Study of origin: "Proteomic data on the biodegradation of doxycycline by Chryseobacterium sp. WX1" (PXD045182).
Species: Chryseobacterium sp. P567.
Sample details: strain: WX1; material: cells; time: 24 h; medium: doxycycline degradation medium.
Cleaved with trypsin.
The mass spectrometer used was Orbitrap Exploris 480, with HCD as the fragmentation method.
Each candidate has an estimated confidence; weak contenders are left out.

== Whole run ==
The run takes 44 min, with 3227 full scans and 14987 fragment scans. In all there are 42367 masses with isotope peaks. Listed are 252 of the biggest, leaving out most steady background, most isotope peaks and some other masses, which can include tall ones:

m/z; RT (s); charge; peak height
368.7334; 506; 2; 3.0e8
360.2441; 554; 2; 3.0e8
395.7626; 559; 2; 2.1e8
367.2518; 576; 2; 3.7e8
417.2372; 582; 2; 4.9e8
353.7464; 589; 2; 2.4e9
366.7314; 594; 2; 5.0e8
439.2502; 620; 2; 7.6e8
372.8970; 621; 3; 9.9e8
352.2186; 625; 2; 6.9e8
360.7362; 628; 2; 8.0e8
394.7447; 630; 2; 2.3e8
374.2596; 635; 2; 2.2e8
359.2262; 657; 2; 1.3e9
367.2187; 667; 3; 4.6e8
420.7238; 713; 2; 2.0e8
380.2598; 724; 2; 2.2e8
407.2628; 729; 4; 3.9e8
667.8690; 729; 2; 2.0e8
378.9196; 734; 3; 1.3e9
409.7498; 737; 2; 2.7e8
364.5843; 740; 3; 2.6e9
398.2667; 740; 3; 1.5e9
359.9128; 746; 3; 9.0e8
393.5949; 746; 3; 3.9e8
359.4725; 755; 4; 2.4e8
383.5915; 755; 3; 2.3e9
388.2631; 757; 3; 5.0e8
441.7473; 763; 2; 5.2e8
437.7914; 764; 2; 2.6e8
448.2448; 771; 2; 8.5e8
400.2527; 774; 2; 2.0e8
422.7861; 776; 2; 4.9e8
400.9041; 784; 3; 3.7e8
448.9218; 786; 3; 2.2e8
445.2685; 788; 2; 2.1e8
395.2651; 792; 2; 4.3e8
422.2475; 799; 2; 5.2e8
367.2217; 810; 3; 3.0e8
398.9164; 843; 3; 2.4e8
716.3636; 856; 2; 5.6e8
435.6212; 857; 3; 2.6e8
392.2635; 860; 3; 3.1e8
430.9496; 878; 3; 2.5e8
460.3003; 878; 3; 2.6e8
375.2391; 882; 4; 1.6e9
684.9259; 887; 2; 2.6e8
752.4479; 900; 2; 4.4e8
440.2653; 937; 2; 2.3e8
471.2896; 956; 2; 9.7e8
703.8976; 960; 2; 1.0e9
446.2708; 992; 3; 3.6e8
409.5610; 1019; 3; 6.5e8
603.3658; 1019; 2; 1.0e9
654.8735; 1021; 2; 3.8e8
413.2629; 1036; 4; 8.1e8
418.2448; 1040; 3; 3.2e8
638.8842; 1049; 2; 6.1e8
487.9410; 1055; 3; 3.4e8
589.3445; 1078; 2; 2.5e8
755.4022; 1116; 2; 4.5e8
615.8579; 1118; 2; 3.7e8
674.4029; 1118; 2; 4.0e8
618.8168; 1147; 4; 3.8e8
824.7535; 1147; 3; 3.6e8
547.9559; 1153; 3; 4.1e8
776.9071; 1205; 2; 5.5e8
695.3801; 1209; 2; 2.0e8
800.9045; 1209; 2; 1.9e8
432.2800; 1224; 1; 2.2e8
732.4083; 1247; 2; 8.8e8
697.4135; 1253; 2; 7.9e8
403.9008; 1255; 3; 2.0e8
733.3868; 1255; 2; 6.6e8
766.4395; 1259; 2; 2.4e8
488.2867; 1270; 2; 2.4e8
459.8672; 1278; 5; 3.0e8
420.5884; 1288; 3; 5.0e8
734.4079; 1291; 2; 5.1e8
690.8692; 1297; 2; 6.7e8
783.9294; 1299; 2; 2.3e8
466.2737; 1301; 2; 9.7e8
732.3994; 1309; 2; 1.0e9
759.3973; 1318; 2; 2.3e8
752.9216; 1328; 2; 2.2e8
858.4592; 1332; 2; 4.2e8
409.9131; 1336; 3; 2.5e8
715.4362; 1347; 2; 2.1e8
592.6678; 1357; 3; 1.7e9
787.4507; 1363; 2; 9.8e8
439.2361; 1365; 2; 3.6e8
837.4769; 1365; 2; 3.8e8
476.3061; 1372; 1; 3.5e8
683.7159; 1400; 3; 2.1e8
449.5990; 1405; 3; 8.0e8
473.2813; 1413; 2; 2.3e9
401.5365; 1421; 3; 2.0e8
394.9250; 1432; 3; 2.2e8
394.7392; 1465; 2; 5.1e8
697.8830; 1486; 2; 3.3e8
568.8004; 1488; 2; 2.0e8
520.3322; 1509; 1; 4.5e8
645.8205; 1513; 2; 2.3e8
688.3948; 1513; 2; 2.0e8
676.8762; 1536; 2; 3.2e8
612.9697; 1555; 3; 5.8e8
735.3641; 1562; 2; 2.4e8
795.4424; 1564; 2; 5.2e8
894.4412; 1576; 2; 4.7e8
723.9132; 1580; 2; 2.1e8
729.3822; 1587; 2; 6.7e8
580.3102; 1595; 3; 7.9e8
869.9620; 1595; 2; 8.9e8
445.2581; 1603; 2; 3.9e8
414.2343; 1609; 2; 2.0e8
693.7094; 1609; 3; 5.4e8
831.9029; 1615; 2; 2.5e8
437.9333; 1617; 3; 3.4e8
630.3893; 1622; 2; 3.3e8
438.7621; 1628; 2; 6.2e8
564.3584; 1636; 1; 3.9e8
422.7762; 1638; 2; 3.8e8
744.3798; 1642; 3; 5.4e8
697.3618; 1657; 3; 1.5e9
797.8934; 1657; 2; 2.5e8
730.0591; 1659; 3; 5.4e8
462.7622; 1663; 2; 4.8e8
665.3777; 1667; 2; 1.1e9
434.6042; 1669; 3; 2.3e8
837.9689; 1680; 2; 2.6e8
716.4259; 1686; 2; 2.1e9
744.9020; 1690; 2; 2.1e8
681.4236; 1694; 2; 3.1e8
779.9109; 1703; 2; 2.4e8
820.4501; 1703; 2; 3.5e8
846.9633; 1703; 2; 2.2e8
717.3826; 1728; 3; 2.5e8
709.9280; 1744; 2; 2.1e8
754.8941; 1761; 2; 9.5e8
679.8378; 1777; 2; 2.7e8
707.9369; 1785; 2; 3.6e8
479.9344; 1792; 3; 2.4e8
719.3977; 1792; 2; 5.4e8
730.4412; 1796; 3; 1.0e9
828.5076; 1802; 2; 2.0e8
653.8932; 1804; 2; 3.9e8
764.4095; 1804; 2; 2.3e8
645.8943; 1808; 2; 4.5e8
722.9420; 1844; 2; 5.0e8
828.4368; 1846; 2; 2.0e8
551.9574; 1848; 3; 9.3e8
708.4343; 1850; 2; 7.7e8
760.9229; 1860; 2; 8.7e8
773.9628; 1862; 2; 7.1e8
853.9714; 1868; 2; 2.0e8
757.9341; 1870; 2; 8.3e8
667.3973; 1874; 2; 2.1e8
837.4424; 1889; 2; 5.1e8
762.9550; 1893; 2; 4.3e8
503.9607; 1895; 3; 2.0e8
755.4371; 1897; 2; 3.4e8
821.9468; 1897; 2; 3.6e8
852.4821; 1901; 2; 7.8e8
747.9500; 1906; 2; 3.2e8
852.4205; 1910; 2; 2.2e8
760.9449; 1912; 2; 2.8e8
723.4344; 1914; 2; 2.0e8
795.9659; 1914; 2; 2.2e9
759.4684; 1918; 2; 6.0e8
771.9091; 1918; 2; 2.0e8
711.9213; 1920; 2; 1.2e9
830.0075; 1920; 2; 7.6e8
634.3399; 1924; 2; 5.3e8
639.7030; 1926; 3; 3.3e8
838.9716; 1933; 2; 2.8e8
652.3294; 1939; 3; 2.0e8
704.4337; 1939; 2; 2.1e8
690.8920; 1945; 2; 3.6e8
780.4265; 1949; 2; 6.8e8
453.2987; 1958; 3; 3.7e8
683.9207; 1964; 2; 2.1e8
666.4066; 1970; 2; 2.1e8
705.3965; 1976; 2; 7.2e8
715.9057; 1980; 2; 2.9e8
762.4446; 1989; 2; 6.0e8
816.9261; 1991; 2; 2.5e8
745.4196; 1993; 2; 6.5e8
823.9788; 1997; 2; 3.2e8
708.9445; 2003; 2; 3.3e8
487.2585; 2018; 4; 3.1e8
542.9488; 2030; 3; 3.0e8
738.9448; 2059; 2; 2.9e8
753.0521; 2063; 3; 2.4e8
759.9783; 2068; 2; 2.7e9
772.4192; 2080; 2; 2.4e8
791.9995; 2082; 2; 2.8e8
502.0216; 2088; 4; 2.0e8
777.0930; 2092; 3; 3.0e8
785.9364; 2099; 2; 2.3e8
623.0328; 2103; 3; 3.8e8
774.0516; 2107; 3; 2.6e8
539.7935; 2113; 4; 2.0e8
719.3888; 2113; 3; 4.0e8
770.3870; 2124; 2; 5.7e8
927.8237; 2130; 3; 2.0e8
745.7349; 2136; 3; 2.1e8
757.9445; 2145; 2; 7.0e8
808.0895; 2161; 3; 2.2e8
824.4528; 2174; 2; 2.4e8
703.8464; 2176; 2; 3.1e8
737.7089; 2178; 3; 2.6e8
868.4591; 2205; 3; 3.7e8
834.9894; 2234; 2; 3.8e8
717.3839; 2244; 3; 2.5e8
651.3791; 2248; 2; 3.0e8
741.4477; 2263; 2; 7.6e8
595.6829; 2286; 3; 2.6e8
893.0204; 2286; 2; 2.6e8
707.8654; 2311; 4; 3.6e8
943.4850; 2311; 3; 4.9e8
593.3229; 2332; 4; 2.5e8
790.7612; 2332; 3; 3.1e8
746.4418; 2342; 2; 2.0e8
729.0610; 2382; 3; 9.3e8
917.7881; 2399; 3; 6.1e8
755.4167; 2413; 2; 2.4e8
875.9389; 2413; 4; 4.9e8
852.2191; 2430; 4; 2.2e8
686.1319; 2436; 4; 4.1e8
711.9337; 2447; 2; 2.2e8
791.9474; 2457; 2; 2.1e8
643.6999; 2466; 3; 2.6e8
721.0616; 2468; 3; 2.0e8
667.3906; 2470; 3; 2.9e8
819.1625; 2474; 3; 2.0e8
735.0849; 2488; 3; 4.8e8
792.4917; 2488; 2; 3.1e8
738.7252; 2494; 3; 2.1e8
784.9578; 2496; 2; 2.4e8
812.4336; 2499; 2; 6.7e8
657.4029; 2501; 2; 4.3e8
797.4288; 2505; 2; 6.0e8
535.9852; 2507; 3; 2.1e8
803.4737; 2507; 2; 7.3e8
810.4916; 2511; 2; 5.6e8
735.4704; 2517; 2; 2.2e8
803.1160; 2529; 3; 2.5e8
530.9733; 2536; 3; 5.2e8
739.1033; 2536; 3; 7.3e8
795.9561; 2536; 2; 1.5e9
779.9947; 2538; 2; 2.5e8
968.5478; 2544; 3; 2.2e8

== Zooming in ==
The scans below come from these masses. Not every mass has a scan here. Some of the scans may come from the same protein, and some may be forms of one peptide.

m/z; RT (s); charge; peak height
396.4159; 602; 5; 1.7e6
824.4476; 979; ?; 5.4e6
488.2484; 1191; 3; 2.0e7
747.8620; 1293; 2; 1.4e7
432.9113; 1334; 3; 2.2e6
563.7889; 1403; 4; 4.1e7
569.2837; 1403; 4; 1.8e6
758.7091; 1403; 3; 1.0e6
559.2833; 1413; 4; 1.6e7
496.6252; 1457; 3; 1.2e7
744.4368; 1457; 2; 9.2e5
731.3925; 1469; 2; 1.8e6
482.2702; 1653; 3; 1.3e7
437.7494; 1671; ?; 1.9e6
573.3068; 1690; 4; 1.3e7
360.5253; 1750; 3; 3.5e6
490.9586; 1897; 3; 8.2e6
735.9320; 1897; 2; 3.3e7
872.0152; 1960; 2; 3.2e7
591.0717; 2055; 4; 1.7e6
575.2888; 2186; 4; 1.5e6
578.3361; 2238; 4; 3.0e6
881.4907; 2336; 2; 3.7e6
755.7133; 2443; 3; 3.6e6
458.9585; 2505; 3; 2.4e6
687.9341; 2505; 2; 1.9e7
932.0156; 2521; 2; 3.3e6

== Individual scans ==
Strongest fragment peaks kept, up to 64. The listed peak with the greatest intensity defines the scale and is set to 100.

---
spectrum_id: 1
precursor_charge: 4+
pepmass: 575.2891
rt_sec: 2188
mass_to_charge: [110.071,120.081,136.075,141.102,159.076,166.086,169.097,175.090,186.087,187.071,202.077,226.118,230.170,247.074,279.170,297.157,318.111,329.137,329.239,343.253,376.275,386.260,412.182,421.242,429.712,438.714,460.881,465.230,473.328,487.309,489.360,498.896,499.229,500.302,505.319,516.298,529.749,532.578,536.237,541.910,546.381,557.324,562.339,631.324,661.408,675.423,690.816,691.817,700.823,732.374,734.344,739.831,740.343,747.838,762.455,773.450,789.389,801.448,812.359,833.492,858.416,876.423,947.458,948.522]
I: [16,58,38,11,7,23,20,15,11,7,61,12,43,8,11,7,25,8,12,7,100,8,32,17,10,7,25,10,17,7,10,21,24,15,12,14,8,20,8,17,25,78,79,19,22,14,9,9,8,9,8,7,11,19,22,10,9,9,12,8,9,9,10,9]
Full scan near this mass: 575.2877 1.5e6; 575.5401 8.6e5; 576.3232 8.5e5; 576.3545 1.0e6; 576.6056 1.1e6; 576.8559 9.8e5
Peaks accounted for:
376.275 → y1 +K[TMT6plex]
505.319 → y2 +E
562.339 → y3 +G
675.423 → y4 +L
700.823 → y10++
329.239 → b1 +[TMT6plex]-V
386.260 → b2 +G
500.302 → b3 +N
557.324 → b4 +G
801.448 → b6 +PF
487.309 → y2-H2O
691.817 → y10-H2O++
740.343 → y11-H2O++
773.450 → a6
120.081 → imm(F)
230.170 → tag ion
Leading candidate: [TMT6plex]-VGNGPFPSELDNELGEK[TMT6plex] with a calcium ion in place of two protons (+37.947 Da); the site is not settled [0.90]
Protein: Adenylosuccinate synthetase (purA, A0A411DQU9, Chryseobacterium indologenes)

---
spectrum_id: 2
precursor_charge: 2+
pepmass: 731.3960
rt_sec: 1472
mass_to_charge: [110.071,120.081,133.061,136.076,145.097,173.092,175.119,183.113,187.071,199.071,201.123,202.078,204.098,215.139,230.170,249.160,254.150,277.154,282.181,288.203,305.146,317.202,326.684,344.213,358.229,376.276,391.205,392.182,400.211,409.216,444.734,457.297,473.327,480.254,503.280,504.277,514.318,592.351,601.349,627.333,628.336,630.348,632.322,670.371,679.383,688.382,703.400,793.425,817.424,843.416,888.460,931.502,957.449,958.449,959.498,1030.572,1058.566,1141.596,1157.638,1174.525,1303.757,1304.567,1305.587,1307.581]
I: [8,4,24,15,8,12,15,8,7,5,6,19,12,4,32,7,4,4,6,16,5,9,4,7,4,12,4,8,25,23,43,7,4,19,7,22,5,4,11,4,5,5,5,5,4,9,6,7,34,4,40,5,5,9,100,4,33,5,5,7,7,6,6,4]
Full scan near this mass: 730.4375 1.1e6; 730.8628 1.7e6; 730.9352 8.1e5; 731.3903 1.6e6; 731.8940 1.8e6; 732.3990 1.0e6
Peaks accounted for:
133.061 → y1 +N
204.098 → y2 +A
305.146 → y3 +T
503.280 → y5 +VV
344.213 → b1 +[TMT6plex]-N
457.297 → b2 +I
514.318 → b3 +G
601.349 → b4 +S
688.382 → b5 +S
817.424 → b6 +E
888.460 → b7 +A
959.498 → b8 +A
1058.566 → b9 +V
1157.638 → b10 +V
187.071 → y2-NH3
843.416 → y9-H2O
670.371 → b5-H2O
931.502 → a8
1030.572 → a9
145.097 → int TA-CO
173.092 → int TA
183.113 → int VT-H2O
201.123 → int VT
230.170 → tag ion
Leading candidate: [TMT6plex]-NIGSSEAAVVTAN [0.90]
Protein: HlyD family secretion protein (EU348_03475, A0A411DIT9, Chryseobacterium indologenes)

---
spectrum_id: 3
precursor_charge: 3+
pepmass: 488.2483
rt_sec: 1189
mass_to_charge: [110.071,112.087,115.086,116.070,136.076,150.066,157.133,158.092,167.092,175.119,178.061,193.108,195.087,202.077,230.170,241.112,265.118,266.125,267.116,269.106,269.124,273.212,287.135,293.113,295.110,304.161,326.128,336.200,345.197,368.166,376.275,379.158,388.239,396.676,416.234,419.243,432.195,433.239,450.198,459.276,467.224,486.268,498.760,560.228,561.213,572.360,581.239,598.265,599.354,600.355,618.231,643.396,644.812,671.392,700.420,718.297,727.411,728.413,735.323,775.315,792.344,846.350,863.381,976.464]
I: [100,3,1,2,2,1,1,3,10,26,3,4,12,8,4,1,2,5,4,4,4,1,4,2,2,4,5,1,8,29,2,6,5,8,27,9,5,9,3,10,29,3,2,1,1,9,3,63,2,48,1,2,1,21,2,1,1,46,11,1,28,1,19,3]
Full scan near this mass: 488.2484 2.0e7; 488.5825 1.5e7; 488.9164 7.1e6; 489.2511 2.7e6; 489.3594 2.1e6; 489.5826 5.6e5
Peaks accounted for:
175.119 → y1 +R
304.161 → y2 +E
467.224 → y3 +Y
598.265 → y4 +M
735.323 → y5 +H
368.166 → y5++
792.344 → y6 +G
396.676 → y6++
863.381 → y7 +A
432.195 → y7++
976.464 → y8 +L
345.197 → b1 +[TMT6plex]-D
416.234 → b2 +A
600.355 → b4 +AL
671.392 → b5 +A
728.413 → b6 +G
433.239 → b7++ +H
498.760 → b8++ +M
644.812 → b10++ +YE
158.092 → y1-NH3
287.135 → y2-NH3
450.198 → y3-NH3
581.239 → y4-NH3
718.297 → y5-NH3
775.315 → y6-NH3
846.350 → y7-NH3
388.239 → a2
459.276 → a3
572.360 → a4
643.396 → a5
700.420 → a6
167.092 → int GH-CO
195.087 → int GH
241.112 → int HM-CO
265.118 → int YE-CO
266.125 → int AGH
267.116 → int MY-CO
269.106 → int HM
293.113 → int YE
295.110 → int MY
326.128 → int GHM
561.213 → int HMYE
110.071 → imm(H)
112.087 → imm(R-NH3)
136.076 → imm(Y)
230.170 → tag ion
Leading candidate: [TMT6plex]-DAALAGHMYER [0.99]
Protein: Hemin receptor (EU348_08330, A0A411DLN4, Chryseobacterium indologenes)

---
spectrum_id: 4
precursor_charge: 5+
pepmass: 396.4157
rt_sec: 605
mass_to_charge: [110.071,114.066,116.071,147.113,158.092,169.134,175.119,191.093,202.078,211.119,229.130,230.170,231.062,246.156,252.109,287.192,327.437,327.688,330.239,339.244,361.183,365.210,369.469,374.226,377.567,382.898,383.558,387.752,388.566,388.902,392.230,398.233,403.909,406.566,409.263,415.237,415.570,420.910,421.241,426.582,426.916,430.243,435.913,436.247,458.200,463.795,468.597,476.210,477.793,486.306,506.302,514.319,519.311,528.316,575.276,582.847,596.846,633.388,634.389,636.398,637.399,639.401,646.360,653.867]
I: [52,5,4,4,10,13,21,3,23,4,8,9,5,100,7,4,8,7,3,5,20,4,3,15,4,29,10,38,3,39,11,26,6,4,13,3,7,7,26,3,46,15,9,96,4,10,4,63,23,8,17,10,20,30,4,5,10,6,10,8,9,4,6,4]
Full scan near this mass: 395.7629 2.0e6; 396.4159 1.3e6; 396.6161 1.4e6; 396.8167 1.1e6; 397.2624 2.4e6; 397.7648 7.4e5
Peaks accounted for:
175.119 → y1 +R
246.156 → y2 +A
361.183 → y3 +D
476.210 → y4 +D
575.276 → y5 +V
409.263 → b3++ +[TMT6plex]-K[TMT6plex]TE
477.793 → b4++ +H
528.316 → b5++ +T
596.846 → b6++ +H
398.233 → b6+++
653.867 → b7++ +N
436.247 → b7+++
468.597 → b8+++ +P
158.092 → y1-NH3
229.130 → y2-NH3
458.200 → y4-H2O
519.311 → b5-H2O++
231.062 → int DD
252.109 → int HN
110.071 → imm(H)
230.170 → tag ion
Leading candidate: [TMT6plex]-K[TMT6plex]TEHTHNPVDDAR [0.99]
Protein: Exonuclease (AOB46_20425, A0A0N0IU74, Chryseobacterium indologenes)

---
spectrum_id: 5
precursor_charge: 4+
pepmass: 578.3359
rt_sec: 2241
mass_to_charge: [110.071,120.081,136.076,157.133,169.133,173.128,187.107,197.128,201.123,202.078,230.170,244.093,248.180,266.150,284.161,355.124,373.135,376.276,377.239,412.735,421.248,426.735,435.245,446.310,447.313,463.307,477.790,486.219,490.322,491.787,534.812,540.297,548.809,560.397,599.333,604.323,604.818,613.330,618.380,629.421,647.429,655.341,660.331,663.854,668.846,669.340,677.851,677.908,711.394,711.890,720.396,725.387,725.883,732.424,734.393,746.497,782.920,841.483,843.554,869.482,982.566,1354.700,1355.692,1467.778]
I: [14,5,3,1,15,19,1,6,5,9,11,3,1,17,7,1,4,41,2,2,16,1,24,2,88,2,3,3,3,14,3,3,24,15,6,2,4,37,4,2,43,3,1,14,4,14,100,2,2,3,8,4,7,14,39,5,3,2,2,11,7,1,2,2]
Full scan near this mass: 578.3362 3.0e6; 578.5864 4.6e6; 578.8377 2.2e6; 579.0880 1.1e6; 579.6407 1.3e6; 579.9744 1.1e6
Peaks accounted for:
376.276 → y1 +K[TMT6plex]
447.313 → y2 +A
560.397 → y3 +L
647.429 → y4 +S
746.497 → y5 +V
843.554 → y6 +P
377.239 → b1 +[TMT6plex]-F
490.322 → b2 +L
618.380 → b3 +Q
732.424 → b4 +N
869.482 → b5 +H
435.245 → b5++
982.566 → b6 +L
491.787 → b6++
548.809 → b7++ +N
613.330 → b8++ +E
1354.700 → b9 +E
677.851 → b9++
1467.778 → b10 +L
734.393 → b10++
782.920 → b11++ +P
629.421 → y4-H2O
426.735 → b5-NH3++
540.297 → b7-NH3++
604.323 → b8-H2O++
604.818 → b8-NH3++
668.846 → b9-H2O++
669.340 → b9-NH3++
725.387 → b10-H2O++
725.883 → b10-NH3++
841.483 → a5
169.133 → int PV-CO
173.128 → int SL-CO
187.107 → int VS
197.128 → int PV
201.123 → int SL
244.093 → int NE
266.150 → int PVS-H2O
284.161 → int PVS
355.124 → int NEE-H2O
373.135 → int NEE
486.219 → int LNEE
110.071 → imm(H)
120.081 → imm(F)
230.170 → tag ion
1355.692 → b9 13C
Leading candidate: [TMT6plex]-FLQNHLNEELPVSLAK[TMT6plex] [0.99]
Protein: a variant or close relative of DNA mismatch repair protein MutS (mutS, A0A411DS10, Chryseobacterium indologenes)

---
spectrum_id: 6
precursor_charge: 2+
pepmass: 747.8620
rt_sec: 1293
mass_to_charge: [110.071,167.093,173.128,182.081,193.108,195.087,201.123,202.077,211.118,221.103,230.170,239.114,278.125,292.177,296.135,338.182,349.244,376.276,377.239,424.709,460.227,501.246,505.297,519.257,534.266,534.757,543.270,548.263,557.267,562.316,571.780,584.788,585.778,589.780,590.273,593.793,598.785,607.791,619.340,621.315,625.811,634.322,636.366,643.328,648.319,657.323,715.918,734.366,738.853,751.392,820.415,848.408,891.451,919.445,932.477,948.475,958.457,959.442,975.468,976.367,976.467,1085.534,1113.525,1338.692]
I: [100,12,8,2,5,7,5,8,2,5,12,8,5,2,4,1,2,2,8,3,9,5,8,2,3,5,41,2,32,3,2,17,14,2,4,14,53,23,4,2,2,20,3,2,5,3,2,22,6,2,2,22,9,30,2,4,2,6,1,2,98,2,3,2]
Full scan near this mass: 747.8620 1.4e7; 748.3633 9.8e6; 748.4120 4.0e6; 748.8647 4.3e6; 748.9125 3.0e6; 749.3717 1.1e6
Peaks accounted for:
182.081 → y1 +Y
519.257 → y4 +HTV
377.239 → b1 +[TMT6plex]-F
505.297 → b2 +Q
562.316 → b3 +G
619.340 → b4 +G
734.366 → b5 +D
848.408 → b6 +N
919.445 → b7 +A
976.467 → b8 +G
1113.525 → b9 +H
557.267 → b9++
607.791 → b10++ +T
657.323 → b11++ +V
501.246 → y4-H2O
958.457 → b8-H2O
959.442 → b8-NH3
548.263 → b9-H2O++
598.785 → b10-H2O++
648.319 → b11-H2O++
349.244 → a1
820.415 → a6
891.451 → a7
948.475 → a8
1085.534 → a9
738.853 → precursor-H2O++
167.093 → int GH-CO
173.128 → int TV-CO
195.087 → int GH
201.123 → int TV
211.118 → int HT-CO
221.103 → int HT-H2O
239.114 → int HT
278.125 → int GHT-H2O
296.135 → int GHT
338.182 → int HTV
110.071 → imm(H)
230.170 → tag ion
Leading candidate: [TMT6plex]-FQGGDNAGHTVY [0.99]
Protein: Adenylosuccinate synthetase (purA, A0A411DQU9, Chryseobacterium indologenes)

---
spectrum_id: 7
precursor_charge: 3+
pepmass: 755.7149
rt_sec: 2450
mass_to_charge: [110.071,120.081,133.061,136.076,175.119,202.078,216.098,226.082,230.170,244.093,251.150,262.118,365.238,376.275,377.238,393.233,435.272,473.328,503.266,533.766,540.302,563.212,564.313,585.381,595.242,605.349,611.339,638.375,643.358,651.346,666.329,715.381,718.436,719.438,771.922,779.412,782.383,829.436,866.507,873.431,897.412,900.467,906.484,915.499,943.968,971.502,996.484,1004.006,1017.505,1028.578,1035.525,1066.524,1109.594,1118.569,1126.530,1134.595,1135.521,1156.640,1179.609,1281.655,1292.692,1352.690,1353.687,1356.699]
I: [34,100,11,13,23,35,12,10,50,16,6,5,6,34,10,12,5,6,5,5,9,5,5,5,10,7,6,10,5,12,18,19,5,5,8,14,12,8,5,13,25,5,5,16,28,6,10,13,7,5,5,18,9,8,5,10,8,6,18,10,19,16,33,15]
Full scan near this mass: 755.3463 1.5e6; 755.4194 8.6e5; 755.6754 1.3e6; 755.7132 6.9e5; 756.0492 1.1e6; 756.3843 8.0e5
Peaks accounted for:
133.061 → y2 +GG
503.266 → b3 +[TMT6plex]-DAS
666.329 → b4 +Y
779.412 → b5 +I
1066.524 → b8 +TGE
1179.609 → b9 +I
1292.692 → b10 +I
715.381 → b11++ +H
771.922 → b12++ +I
829.436 → b13++ +N[Deamidated]
943.968 → b16++ +GGD
1017.505 → b17++ +F
110.071 → imm(H)
120.081 → imm(F)
136.076 → imm(Y)
230.170 → tag ion
Leading candidate: [TMT6plex]-DASYITGEIIHIN[Deamidated]GGDFVGG [0.98]
Protein: SDR family oxidoreductase (EU348_09790, A0A411DM69, Chryseobacterium indologenes)

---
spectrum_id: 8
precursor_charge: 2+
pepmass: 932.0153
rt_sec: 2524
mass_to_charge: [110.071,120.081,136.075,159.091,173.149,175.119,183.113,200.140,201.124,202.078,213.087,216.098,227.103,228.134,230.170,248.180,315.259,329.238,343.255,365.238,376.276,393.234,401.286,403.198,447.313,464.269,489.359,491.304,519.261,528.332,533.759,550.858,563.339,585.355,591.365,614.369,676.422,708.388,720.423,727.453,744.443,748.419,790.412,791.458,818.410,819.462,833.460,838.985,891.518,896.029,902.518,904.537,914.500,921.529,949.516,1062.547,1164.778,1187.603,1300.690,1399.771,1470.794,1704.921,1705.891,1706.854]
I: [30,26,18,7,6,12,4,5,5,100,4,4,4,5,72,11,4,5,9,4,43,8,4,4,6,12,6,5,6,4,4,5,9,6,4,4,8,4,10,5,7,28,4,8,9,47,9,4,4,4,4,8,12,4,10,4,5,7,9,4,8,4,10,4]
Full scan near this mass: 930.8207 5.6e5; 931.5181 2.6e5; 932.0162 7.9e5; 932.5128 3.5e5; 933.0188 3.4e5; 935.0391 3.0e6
Peaks accounted for:
175.119 → y1 +R
401.286 → y3 +II
914.500 → y7
1187.603 → y10 +GSE
1300.690 → y11 +L
1470.794 → y13 +AV
393.234 → b1 +[TMT6plex]-Y
464.269 → b2 +A
563.339 → b3 +V
676.422 → b4 +L
949.516 → b7 +GSE
365.238 → a1
921.529 → a7
136.075 → imm(Y)
159.091 → imm(W)
230.170 → tag ion
Leading candidate: [TMT6plex]-YAVLGSEPWTEIIR [0.65]; [TMT6plex]-YAVLGSEPWTELIR [0.35]
Leucine and isoleucine cannot be told apart here.
Protein: Phenylacetate-coenzyme A ligase (EU348_20010, A0A411DSI5, Chryseobacterium indologenes)

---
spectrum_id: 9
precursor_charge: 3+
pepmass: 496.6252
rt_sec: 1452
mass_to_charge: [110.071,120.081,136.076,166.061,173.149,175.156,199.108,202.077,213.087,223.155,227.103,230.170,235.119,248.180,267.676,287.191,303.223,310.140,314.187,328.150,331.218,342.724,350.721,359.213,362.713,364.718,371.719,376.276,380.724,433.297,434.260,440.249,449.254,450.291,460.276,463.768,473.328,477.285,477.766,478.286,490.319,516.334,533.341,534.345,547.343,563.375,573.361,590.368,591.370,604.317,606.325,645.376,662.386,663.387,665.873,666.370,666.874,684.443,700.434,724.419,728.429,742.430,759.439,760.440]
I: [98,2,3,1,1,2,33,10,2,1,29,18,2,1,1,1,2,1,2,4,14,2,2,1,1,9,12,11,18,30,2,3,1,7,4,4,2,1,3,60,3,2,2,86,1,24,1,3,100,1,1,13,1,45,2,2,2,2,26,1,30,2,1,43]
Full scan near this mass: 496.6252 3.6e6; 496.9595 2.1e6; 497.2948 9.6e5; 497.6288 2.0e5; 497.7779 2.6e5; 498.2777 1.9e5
Peaks accounted for:
376.276 → y1 +K[TMT6plex]
433.297 → y2 +G
534.345 → y3 +T
267.676 → y3++
663.387 → y4 +E
760.440 → y5 +P
380.724 → y5++
449.254 → y6++ +H
331.218 → b1 +[TMT6plex]-T
478.286 → b2 +F
591.370 → b3 +L
728.429 → b4 +H
364.718 → b4++
477.766 → b6++ +PE
516.334 → y3-H2O
645.376 → y4-H2O
742.430 → y5-H2O
371.719 → y5-H2O++
440.249 → y6-H2O++
460.276 → b2-H2O
573.361 → b3-H2O
303.223 → a1
450.291 → a2
563.375 → a3
700.434 → a4
199.108 → int PE-CO
227.103 → int PE
235.119 → int HP
310.140 → int PET-H2O
328.150 → int PET
110.071 → imm(H)
120.081 → imm(F)
230.170 → tag ion
Leading candidate: [TMT6plex]-TFLHPETGK[TMT6plex] [0.99]
Protein: Bifunctional NAD(P)H-hydrate repair enzyme (nnrE, A0A411DLW5, Chryseobacterium indologenes)

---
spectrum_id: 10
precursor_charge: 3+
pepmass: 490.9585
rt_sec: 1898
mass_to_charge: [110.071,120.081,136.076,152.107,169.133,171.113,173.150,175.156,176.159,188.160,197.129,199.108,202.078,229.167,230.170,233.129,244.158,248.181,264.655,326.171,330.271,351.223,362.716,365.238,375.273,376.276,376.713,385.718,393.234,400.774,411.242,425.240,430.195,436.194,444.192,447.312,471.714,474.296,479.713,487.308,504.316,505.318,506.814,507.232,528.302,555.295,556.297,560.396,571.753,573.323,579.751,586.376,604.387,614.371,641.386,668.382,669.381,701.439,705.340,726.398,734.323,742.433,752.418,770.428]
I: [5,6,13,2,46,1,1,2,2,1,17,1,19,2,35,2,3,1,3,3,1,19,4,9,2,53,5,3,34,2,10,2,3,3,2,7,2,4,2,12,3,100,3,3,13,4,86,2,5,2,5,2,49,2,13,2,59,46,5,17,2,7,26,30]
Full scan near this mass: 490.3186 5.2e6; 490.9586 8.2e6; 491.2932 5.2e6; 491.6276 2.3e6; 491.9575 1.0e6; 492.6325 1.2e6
Peaks accounted for:
376.276 → y1 +K[TMT6plex]
505.318 → y2 +E
604.387 → y3 +V
701.439 → y4 +P
351.223 → y4++
393.234 → b1 +[TMT6plex]-Y
556.297 → b2 +Y
669.381 → b3 +L
770.428 → b4 +T
487.308 → y2-H2O
244.158 → y2-H2O++
586.376 → y3-H2O
752.418 → b4-H2O
365.238 → a1
528.302 → a2
641.386 → a3
742.433 → a4
169.133 → int PV-CO
171.113 → int TP-CO
197.129 → int PV
199.108 → int TP
326.171 → int PVE
136.076 → imm(Y)
230.170 → tag ion
Leading candidate: [TMT6plex]-YYLTPVEK[TMT6plex] [0.99]
Protein: Phenylacetate-coenzyme A ligase (EU348_20010, A0A411DSI5, Chryseobacterium indologenes)

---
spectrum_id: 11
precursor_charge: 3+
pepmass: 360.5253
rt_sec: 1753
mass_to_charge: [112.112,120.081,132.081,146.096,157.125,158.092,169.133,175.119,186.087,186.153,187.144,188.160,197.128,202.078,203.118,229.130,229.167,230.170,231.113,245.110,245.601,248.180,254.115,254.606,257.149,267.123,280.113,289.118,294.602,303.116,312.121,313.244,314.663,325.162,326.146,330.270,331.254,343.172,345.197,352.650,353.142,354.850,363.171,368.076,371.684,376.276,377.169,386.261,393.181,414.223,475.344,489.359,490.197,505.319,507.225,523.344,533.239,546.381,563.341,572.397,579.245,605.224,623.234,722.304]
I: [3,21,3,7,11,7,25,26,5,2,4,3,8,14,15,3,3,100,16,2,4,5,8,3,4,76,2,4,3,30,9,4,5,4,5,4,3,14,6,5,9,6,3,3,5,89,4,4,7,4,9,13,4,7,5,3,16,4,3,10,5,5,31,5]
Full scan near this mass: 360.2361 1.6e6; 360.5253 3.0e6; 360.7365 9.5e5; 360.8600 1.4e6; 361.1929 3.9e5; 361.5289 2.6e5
Peaks accounted for:
376.276 → y1 +K[TMT6plex]
475.344 → y2 +V
490.197 → b4
605.224 → b5 +D
354.850 → precursor-NH3+++
230.170 → tag ion
Leading candidate: [Acetyl]-MSTQDVK[TMT6plex] [0.30]
Protein: Short-chain dehydrogenase (AOB46_03825, A0A0N0IYH0, Chryseobacterium indologenes), if the peptide is right

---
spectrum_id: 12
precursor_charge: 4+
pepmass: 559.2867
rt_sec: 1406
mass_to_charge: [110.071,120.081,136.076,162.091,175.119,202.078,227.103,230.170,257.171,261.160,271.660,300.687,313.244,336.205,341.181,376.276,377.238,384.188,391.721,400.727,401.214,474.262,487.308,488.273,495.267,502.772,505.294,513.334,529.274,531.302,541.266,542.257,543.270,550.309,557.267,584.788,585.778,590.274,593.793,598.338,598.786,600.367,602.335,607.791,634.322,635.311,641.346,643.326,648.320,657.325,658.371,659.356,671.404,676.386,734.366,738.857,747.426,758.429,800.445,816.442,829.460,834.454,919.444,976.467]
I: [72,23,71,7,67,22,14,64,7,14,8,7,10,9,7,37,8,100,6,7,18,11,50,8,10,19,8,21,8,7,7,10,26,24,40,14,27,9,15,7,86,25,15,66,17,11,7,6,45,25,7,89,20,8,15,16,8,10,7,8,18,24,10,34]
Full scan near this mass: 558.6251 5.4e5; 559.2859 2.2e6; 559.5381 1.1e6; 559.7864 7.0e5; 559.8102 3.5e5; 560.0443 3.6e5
Relative to scan 6, the neutral mass is about 739.41 Da heavier. Recurring here: that scan's b1, b2, b5, b7, b8, b9++, b10++ and b11++.
Peaks accounted for:
376.276 → y1 +K[TMT6plex]
487.308 → y2 +E[Dehydrated]
602.335 → y3 +D
659.356 → y4 +G
758.429 → y5 +V
377.238 → b1 +[TMT6plex]-F
505.294 → b2 +Q
734.366 → b5 +GGD
919.444 → b7 +NA
976.467 → b8 +G
557.267 → b9++ +H
607.791 → b10++ +T
657.325 → b11++ +V
738.857 → b12++ +Y
641.346 → y4-H2O
488.273 → b2-NH3
598.786 → b10-H2O++
648.320 → b11-H2O++
110.071 → imm(H)
120.081 → imm(F)
136.076 → imm(Y)
230.170 → tag ion
Leading candidate: [TMT6plex]-FQGGDNAGHTVYVGDE[Dehydrated]K[TMT6plex] [0.85]
Protein: Adenylosuccinate synthetase (purA, A0A411DQU9, Chryseobacterium indologenes)

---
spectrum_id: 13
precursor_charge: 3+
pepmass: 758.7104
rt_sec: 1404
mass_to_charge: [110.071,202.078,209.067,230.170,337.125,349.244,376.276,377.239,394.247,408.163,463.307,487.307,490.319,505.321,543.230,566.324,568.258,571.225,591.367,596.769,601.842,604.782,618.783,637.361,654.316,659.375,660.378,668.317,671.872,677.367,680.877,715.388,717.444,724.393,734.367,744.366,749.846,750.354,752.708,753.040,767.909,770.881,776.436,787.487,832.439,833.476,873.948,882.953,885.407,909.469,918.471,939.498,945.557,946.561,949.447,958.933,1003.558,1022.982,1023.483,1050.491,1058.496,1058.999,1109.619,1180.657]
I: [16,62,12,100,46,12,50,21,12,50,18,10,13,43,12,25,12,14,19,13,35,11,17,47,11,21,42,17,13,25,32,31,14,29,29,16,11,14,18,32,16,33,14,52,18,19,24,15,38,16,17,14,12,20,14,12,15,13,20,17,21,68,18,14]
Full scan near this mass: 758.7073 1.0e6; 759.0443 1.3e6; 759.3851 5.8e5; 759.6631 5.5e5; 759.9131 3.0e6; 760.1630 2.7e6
Peaks accounted for: no ion series assigned
Leading candidate: no confident match

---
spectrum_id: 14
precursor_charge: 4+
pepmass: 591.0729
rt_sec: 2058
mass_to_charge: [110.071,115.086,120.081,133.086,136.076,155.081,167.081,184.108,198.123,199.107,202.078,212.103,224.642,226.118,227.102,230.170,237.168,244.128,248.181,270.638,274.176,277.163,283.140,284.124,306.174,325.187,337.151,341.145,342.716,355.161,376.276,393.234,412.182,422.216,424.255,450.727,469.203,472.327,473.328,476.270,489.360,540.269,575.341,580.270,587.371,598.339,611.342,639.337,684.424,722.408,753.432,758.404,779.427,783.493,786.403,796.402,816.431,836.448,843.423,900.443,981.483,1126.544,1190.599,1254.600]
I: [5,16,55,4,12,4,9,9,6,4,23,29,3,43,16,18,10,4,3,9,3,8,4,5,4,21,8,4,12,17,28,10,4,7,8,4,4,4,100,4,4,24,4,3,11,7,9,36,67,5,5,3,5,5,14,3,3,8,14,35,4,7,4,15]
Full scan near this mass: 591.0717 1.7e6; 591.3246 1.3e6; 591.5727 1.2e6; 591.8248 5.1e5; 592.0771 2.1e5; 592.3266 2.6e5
Peaks accounted for:
376.276 → y1 +K[TMT6plex]
473.328 → y2 +P
237.168 → y2++
587.371 → y3 +N
684.424 → y4 +P
342.716 → y4++
783.493 → y5 +V
393.234 → b1 +[TMT6plex]-Y
540.269 → b2 +M[Oxidation]
1126.544 → b8
1254.600 → b9 +Q
476.270 → b2-CH4SO
1190.599 → b9-CH4SO
155.081 → int GP
184.108 → int PN-CO
198.123 → int QP-CO
212.103 → int PN
226.118 → int QP
325.187 → int PQV
341.145 → int PDQ
424.255 → int PQVV
469.203 → int DQPQ
120.081 → imm(F)
136.076 → imm(Y)
230.170 → tag ion
Leading candidate: [TMT6plex]-YM[Oxidation]IFGGPDQPQVVPNPK[TMT6plex] [0.99]
Protein: YfhO family protein (EG352_09300, A0AAD0YVS5, Chryseobacterium indologenes)

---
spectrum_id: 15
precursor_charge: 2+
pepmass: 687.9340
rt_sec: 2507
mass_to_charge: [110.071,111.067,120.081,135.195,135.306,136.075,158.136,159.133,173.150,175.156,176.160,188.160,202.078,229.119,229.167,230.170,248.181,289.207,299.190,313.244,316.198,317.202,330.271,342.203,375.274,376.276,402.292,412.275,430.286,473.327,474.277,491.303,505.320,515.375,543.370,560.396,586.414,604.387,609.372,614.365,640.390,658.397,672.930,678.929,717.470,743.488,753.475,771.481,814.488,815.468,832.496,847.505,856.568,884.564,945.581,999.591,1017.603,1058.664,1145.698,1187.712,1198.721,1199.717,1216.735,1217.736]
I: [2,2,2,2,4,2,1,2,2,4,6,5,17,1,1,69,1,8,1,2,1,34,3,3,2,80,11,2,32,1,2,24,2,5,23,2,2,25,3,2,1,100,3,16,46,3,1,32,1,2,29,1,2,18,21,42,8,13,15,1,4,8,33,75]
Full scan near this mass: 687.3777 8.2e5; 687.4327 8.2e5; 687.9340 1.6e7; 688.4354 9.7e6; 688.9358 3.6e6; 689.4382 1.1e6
Peaks accounted for:
376.276 → y1 +K[TMT6plex]
491.303 → y2 +D
604.387 → y3 +I
717.470 → y4 +I
832.496 → y5 +D
945.581 → y6 +L
1058.664 → y7 +L
317.202 → b1 +[TMT6plex]-S
430.286 → b2 +L
543.370 → b3 +L
658.397 → b4 +D
771.481 → b5 +I
884.564 → b6 +I
999.591 → b7 +D
474.277 → y2-NH3
814.488 → y5-H2O
815.468 → y5-NH3
412.275 → b2-H2O
640.390 → b4-H2O
753.475 → b5-H2O
289.207 → a1
402.292 → a2
515.375 → a3
743.488 → a5
856.568 → a6
678.929 → precursor-H2O++
229.119 → int LD
342.203 → int LLD
230.170 → tag ion
Leading candidate: [TMT6plex]-SLLDIIDK[TMT6plex] [0.95]
Protein: DNA mismatch repair protein MutS (mutS, A0A411DS10, Chryseobacterium indologenes)

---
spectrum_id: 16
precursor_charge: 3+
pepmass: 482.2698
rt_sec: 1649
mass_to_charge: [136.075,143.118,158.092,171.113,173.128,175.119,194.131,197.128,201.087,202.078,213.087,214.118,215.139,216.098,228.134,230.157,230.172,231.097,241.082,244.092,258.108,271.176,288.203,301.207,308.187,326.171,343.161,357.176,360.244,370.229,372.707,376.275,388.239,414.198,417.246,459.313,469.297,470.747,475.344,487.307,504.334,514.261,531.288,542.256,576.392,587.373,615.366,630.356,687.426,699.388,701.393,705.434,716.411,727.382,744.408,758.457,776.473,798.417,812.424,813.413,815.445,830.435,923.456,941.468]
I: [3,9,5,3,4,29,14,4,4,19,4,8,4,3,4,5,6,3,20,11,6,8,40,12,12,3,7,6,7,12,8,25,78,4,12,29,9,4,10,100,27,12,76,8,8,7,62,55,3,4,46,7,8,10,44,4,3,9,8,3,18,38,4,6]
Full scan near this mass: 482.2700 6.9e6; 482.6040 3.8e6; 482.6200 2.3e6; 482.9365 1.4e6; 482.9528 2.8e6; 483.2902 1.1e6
Peaks accounted for:
175.119 → y1 +R
288.203 → y2 +I
417.246 → y3 +E
531.288 → y4 +N
630.356 → y5 +V
701.393 → y6 +A
830.435 → y7 +E
301.207 → b1 +[TMT6plex]-A
388.239 → b2 +S
487.307 → b3 +V
615.366 → b4 +Q
744.408 → b5 +E
815.445 → b6 +A
158.092 → y1-NH3
271.176 → y2-NH3
514.261 → y4-NH3
812.424 → y7-H2O
813.413 → y7-NH3
941.468 → y8-NH3
470.747 → y8-H2O++
370.229 → b2-H2O
469.297 → b3-H2O
727.382 → b5-NH3
798.417 → b6-NH3
360.244 → a2
459.313 → a3
587.373 → a4
716.411 → a5
143.118 → int AV-CO
171.113 → int AV
201.087 → int EA
214.118 → int VN
216.098 → int NE-CO
228.134 → int VQ
244.092 → int NE
258.108 → int QE
343.161 → int VNE
357.176 → int VQE
414.198 → int EAVN
230.172 → tag ion
Leading candidate: [TMT6plex]-ASVQEAVNEIR [0.99]
Protein: AI-2E family transporter (EU348_13345, A0A411DP33, Chryseobacterium indologenes)

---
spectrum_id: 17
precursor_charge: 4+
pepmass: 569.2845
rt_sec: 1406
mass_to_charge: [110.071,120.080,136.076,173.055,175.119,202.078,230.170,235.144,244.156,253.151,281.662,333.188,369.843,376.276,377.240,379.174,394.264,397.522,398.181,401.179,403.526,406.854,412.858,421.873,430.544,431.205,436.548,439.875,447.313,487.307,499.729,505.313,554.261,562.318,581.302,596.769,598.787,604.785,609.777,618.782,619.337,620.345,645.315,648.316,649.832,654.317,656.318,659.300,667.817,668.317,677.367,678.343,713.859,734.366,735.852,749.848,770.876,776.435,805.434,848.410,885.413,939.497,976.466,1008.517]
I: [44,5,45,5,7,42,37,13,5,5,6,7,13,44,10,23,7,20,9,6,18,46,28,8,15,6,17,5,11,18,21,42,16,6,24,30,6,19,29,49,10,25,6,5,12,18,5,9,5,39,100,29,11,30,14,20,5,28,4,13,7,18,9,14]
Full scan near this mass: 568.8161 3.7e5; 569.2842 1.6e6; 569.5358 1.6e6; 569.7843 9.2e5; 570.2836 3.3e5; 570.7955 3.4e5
Peaks accounted for: no ion series assigned
Leading candidate: unassigned

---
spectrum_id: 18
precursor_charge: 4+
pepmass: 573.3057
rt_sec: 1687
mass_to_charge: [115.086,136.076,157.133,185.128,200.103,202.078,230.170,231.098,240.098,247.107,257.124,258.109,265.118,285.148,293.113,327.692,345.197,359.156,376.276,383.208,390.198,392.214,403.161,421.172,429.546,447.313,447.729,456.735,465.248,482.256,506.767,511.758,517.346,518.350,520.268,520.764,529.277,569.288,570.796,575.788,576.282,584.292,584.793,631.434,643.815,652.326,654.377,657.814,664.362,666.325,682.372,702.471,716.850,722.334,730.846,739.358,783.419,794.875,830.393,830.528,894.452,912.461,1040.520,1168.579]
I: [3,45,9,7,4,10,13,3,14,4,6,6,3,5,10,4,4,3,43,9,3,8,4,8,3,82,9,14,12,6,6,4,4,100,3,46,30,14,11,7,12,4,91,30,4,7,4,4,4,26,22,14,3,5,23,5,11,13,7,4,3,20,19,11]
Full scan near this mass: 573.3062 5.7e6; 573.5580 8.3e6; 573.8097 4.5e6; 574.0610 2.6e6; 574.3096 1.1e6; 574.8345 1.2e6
Peaks accounted for:
376.276 → y1 +K[TMT6plex]
447.313 → y2 +A
518.350 → y3 +A
631.434 → y4 +L
702.471 → y5 +A
830.528 → y6 +Q
345.197 → b1 +[TMT6plex]-D
482.256 → b2 +H
569.288 → b3 +S
285.148 → b3++
682.372 → b4 +I
783.419 → b5 +T
392.214 → b5++
912.461 → b6 +E
456.735 → b6++
1040.520 → b7 +Q
520.764 → b7++
1168.579 → b8 +Q
584.793 → b8++
666.325 → b9++ +Y
730.846 → b10++ +E
794.875 → b11++ +Q
830.393 → b12++ +A
664.362 → b4-H2O
383.208 → b5-H2O++
894.452 → b6-H2O
447.729 → b6-H2O++
511.758 → b7-H2O++
575.788 → b8-H2O++
576.282 → b8-NH3++
657.814 → b9-NH3++
722.334 → b10-NH3++
654.377 → a4
157.133 → int AL-CO
185.128 → int AL
200.103 → int QA
231.098 → int TE
240.098 → int EQ-H2O
257.124 → int QQ
258.109 → int EQ
265.118 → int YE-CO
293.113 → int YE
359.156 → int TEQ
403.161 → int QYE-H2O
421.172 → int QYE
136.076 → imm(Y)
230.170 → tag ion
Leading candidate: [TMT6plex]-DHSITEQQYEQALAAK[TMT6plex] [0.99]
Protein: HlyD family secretion protein (EU348_03475, A0A411DIT9, Chryseobacterium indologenes)

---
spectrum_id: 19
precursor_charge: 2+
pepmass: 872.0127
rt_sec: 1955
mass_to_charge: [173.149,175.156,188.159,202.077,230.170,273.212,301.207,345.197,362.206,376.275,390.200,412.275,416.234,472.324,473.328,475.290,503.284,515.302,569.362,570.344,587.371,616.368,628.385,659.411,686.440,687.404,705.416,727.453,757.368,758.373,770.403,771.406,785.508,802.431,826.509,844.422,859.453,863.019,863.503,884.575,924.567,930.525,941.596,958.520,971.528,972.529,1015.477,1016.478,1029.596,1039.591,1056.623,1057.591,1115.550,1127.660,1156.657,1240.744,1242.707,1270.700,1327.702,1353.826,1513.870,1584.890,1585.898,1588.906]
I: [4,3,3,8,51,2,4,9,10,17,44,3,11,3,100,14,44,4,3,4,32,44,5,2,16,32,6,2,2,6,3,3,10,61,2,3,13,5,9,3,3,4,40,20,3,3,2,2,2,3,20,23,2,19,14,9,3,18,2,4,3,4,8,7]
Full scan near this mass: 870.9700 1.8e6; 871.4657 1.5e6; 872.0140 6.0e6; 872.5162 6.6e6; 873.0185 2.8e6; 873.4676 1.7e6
Peaks accounted for:
376.275 → y1 +K[TMT6plex]
473.328 → y2 +P
587.371 → y3 +N
686.440 → y4 +V
785.508 → y5 +V
884.575 → y6 +V
941.596 → y7 +G
1056.623 → y8 +N[Deamidated]
1127.660 → y9 +A
1240.744 → y10 +I
1353.826 → y11 +I
390.200 → b1 +[TMT6plex]-C[Carbamidomethyl]
503.284 → b2 +I
616.368 → b3 +I
687.404 → b4 +A
802.431 → b5 +N[Deamidated]
859.453 → b6 +G
958.520 → b7 +V
1057.591 → b8 +V
1156.657 → b9 +V
1270.700 → b10 +N
569.362 → y3-H2O
570.344 → y3-NH3
924.567 → y7-NH3
362.206 → a1
475.290 → a2
659.411 → a4
930.525 → a7
1029.596 → a8
1242.707 → a10
863.503 → precursor-NH3++
230.170 → tag ion
Leading candidate: [TMT6plex]-C[Carbamidomethyl]IIAN[Deamidated]GVVVNPK[TMT6plex] [0.99]
Protein: Adenylosuccinate synthetase (purA, A0A411DQU9, Chryseobacterium indologenes)

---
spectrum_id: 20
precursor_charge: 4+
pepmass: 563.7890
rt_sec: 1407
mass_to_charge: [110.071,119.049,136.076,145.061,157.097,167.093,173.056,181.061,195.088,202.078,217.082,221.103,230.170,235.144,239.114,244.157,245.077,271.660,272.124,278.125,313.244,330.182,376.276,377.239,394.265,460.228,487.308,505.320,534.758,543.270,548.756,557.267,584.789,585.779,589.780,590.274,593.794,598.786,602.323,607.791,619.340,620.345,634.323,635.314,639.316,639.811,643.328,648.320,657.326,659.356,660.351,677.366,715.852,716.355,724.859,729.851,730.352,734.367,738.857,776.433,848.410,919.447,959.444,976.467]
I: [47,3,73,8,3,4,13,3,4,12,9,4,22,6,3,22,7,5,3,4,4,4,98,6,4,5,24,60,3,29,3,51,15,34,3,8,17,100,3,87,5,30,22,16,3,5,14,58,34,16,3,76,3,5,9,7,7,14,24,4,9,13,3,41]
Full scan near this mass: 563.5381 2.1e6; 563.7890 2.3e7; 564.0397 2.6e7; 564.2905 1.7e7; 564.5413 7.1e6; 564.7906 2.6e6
Compared with scan 12, the neutral mass is about 18.01 Da heavier. Shared peaks include that scan's b5, b7, b8, b9++, b10++, b11++, b12++ and y1. Shifted by that mass: scan 12's y2 to 505.320, y3 to 620.345, y4 to 677.366, y5 to 776.433.
Peaks accounted for:
376.276 → y1 +K[TMT6plex]
505.320 → y2 +E
620.345 → y3 +D
677.366 → y4 +G
776.433 → y5 +V
377.239 → b1 +[TMT6plex]-F
619.340 → b4 +QGG
734.367 → b5 +D
848.410 → b6 +N
919.447 → b7 +A
976.467 → b8 +G
557.267 → b9++ +H
607.791 → b10++ +T
657.326 → b11++ +V
738.857 → b12++ +Y
487.308 → y2-H2O
244.157 → y2-H2O++
659.356 → y4-H2O
330.182 → y4-H2O++
716.355 → b5-H2O
959.444 → b8-NH3
548.756 → b9-NH3++
598.786 → b10-H2O++
648.320 → b11-H2O++
729.851 → b12-H2O++
145.061 → int GD-CO
157.097 → int VG
167.093 → int GH-CO
173.056 → int GD
195.088 → int GH
217.082 → int DE-CO
221.103 → int HT-H2O
239.114 → int HT
245.077 → int DE
272.124 → int VGD
110.071 → imm(H)
136.076 → imm(Y)
230.170 → tag ion
730.352 → b12-H2O++ 13C
Leading candidate: [TMT6plex]-FQGGDNAGHTVYVGDEK[TMT6plex] [0.99]
Protein: Adenylosuccinate synthetase (purA, A0A411DQU9, Chryseobacterium indologenes)

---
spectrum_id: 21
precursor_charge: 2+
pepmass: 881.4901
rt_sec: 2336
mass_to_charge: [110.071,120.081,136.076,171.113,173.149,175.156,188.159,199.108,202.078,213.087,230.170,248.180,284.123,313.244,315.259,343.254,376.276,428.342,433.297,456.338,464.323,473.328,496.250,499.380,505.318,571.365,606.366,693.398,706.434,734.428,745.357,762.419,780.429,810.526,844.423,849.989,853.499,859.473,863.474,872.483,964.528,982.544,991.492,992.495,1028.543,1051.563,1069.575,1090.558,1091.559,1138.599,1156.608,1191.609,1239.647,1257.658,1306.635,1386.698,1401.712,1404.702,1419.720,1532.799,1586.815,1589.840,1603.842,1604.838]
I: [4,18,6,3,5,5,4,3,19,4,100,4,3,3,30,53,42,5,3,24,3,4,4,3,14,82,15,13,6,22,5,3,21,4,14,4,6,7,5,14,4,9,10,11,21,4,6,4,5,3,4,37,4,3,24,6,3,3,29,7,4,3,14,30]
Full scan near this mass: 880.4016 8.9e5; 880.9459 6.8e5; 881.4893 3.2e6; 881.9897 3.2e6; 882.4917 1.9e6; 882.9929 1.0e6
Peaks accounted for:
376.276 → y1 +K[TMT6plex]
505.318 → y2 +E
606.366 → y3 +T
693.398 → y4 +S
780.429 → y5 +S
1028.543 → y7 +FT
1191.609 → y8 +Y
1306.635 → y9 +D
1419.720 → y10 +I
343.254 → b1 +[TMT6plex]-I
456.338 → b2 +I
571.365 → b3 +D
734.428 → b4 +Y
982.544 → b6 +FT
1069.575 → b7 +S
1156.608 → b8 +S
1257.658 → b9 +T
1386.698 → b10 +E
762.419 → y5-H2O
1401.712 → y10-H2O
964.528 → b6-H2O
1051.563 → b7-H2O
1138.599 → b8-H2O
1239.647 → b9-H2O
315.259 → a1
428.342 → a2
706.434 → a4
872.483 → precursor-H2O++
120.081 → imm(F)
136.076 → imm(Y)
230.170 → tag ion
Leading candidate: [TMT6plex]-IIDYFTSSTEK[TMT6plex] [0.99]
Protein: Adenylosuccinate synthetase (purA, A0A411DQU9, Chryseobacterium indologenes)

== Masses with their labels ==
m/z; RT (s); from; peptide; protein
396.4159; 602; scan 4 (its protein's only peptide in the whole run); [TMT6plex]-K[TMT6plex]TEHTHNPVDDAR; Exonuclease (A0A0N0IU74) (rests on one peptide)
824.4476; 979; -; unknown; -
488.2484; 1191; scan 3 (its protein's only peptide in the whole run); [TMT6plex]-DAALAGHMYER; Hemin receptor (A0A411DLN4) (rests on one peptide)
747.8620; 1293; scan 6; [TMT6plex]-FQGGDNAGHTVY; purA
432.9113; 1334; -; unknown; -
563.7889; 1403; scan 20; [TMT6plex]-FQGGDNAGHTVYVGDEK[TMT6plex]; purA
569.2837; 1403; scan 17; unknown; -
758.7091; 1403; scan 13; unknown; -
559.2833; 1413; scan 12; [TMT6plex]-FQGGDNAGHTVYVGDE[Dehydrated]K[TMT6plex]; purA
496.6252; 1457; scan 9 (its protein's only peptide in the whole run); [TMT6plex]-TFLHPETGK[TMT6plex]; nnrE (rests on one peptide)
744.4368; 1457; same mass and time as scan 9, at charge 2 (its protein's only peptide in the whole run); [TMT6plex]-TFLHPETGK[TMT6plex]; nnrE (rests on one peptide)
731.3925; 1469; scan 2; [TMT6plex]-NIGSSEAAVVTAN; HlyD family secretion protein (A0A411DIT9)
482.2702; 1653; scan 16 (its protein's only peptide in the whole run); [TMT6plex]-ASVQEAVNEIR; AI-2E family transporter (A0A411DP33) (rests on one peptide)
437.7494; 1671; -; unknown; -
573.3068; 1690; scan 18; [TMT6plex]-DHSITEQQYEQALAAK[TMT6plex]; HlyD family secretion protein (A0A411DIT9)
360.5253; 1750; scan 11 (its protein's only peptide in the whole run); [Acetyl]-MSTQDVK[TMT6plex] (only a guess); Short-chain dehydrogenase (A0A0N0IYH0), if the peptide is right (rests on one peptide)
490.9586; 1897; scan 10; [TMT6plex]-YYLTPVEK[TMT6plex]; Phenylacetate-coenzyme A ligase (A0A411DSI5)
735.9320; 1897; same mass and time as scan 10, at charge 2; [TMT6plex]-YYLTPVEK[TMT6plex]; Phenylacetate-coenzyme A ligase (A0A411DSI5)
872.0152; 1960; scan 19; [TMT6plex]-C[Carbamidomethyl]IIAN[Deamidated]GVVVNPK[TMT6plex]; purA
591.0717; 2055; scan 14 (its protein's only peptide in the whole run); [TMT6plex]-YM[Oxidation]IFGGPDQPQVVPNPK[TMT6plex]; YfhO family protein (A0AAD0YVS5) (rests on one peptide)
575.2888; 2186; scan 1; [TMT6plex]-VGNGPFPSELDNELGEK[TMT6plex] + a calcium ion in place of two protons (+37.947 Da) (site open); purA
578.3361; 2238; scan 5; [TMT6plex]-FLQNHLNEELPVSLAK[TMT6plex]; a variant or close relative of mutS
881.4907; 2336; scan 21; [TMT6plex]-IIDYFTSSTEK[TMT6plex]; purA
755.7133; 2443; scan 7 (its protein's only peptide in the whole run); [TMT6plex]-DASYITGEIIHIN[Deamidated]GGDFVGG; SDR family oxidoreductase (A0A411DM69) (rests on one peptide)
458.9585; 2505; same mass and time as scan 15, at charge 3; [TMT6plex]-SLLDIIDK[TMT6plex]; mutS
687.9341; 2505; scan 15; [TMT6plex]-SLLDIIDK[TMT6plex]; mutS
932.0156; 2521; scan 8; [TMT6plex]-YAVLGSEPWTEIIR (I or L uncertain); Phenylacetate-coenzyme A ligase (A0A411DSI5)

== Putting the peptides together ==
- Scans 1, 6, 12, 19, 20 and 21: 5 peptides of Adenylosuccinate synthetase (purA, A0A411DQU9, Chryseobacterium indologenes). These scans cover residues 33-49, 66-77, 272-288 and 353-363 of its 428 residues.
- Scans 2 and 18: 2 peptides of HlyD family secretion protein (EU348_03475, A0A411DIT9, Chryseobacterium indologenes). These scans cover residues 123-135 and 161-176 of its 367 residues.
- Scans 5 and 15: 2 peptides of DNA mismatch repair protein MutS (mutS, A0A411DS10, Chryseobacterium indologenes) or of its close relatives.
- Scans 8 and 10: 2 peptides of Phenylacetate-coenzyme A ligase (EU348_20010, A0A411DSI5, Chryseobacterium indologenes). These scans cover residues 204-217 and 354-361 of its 438 residues.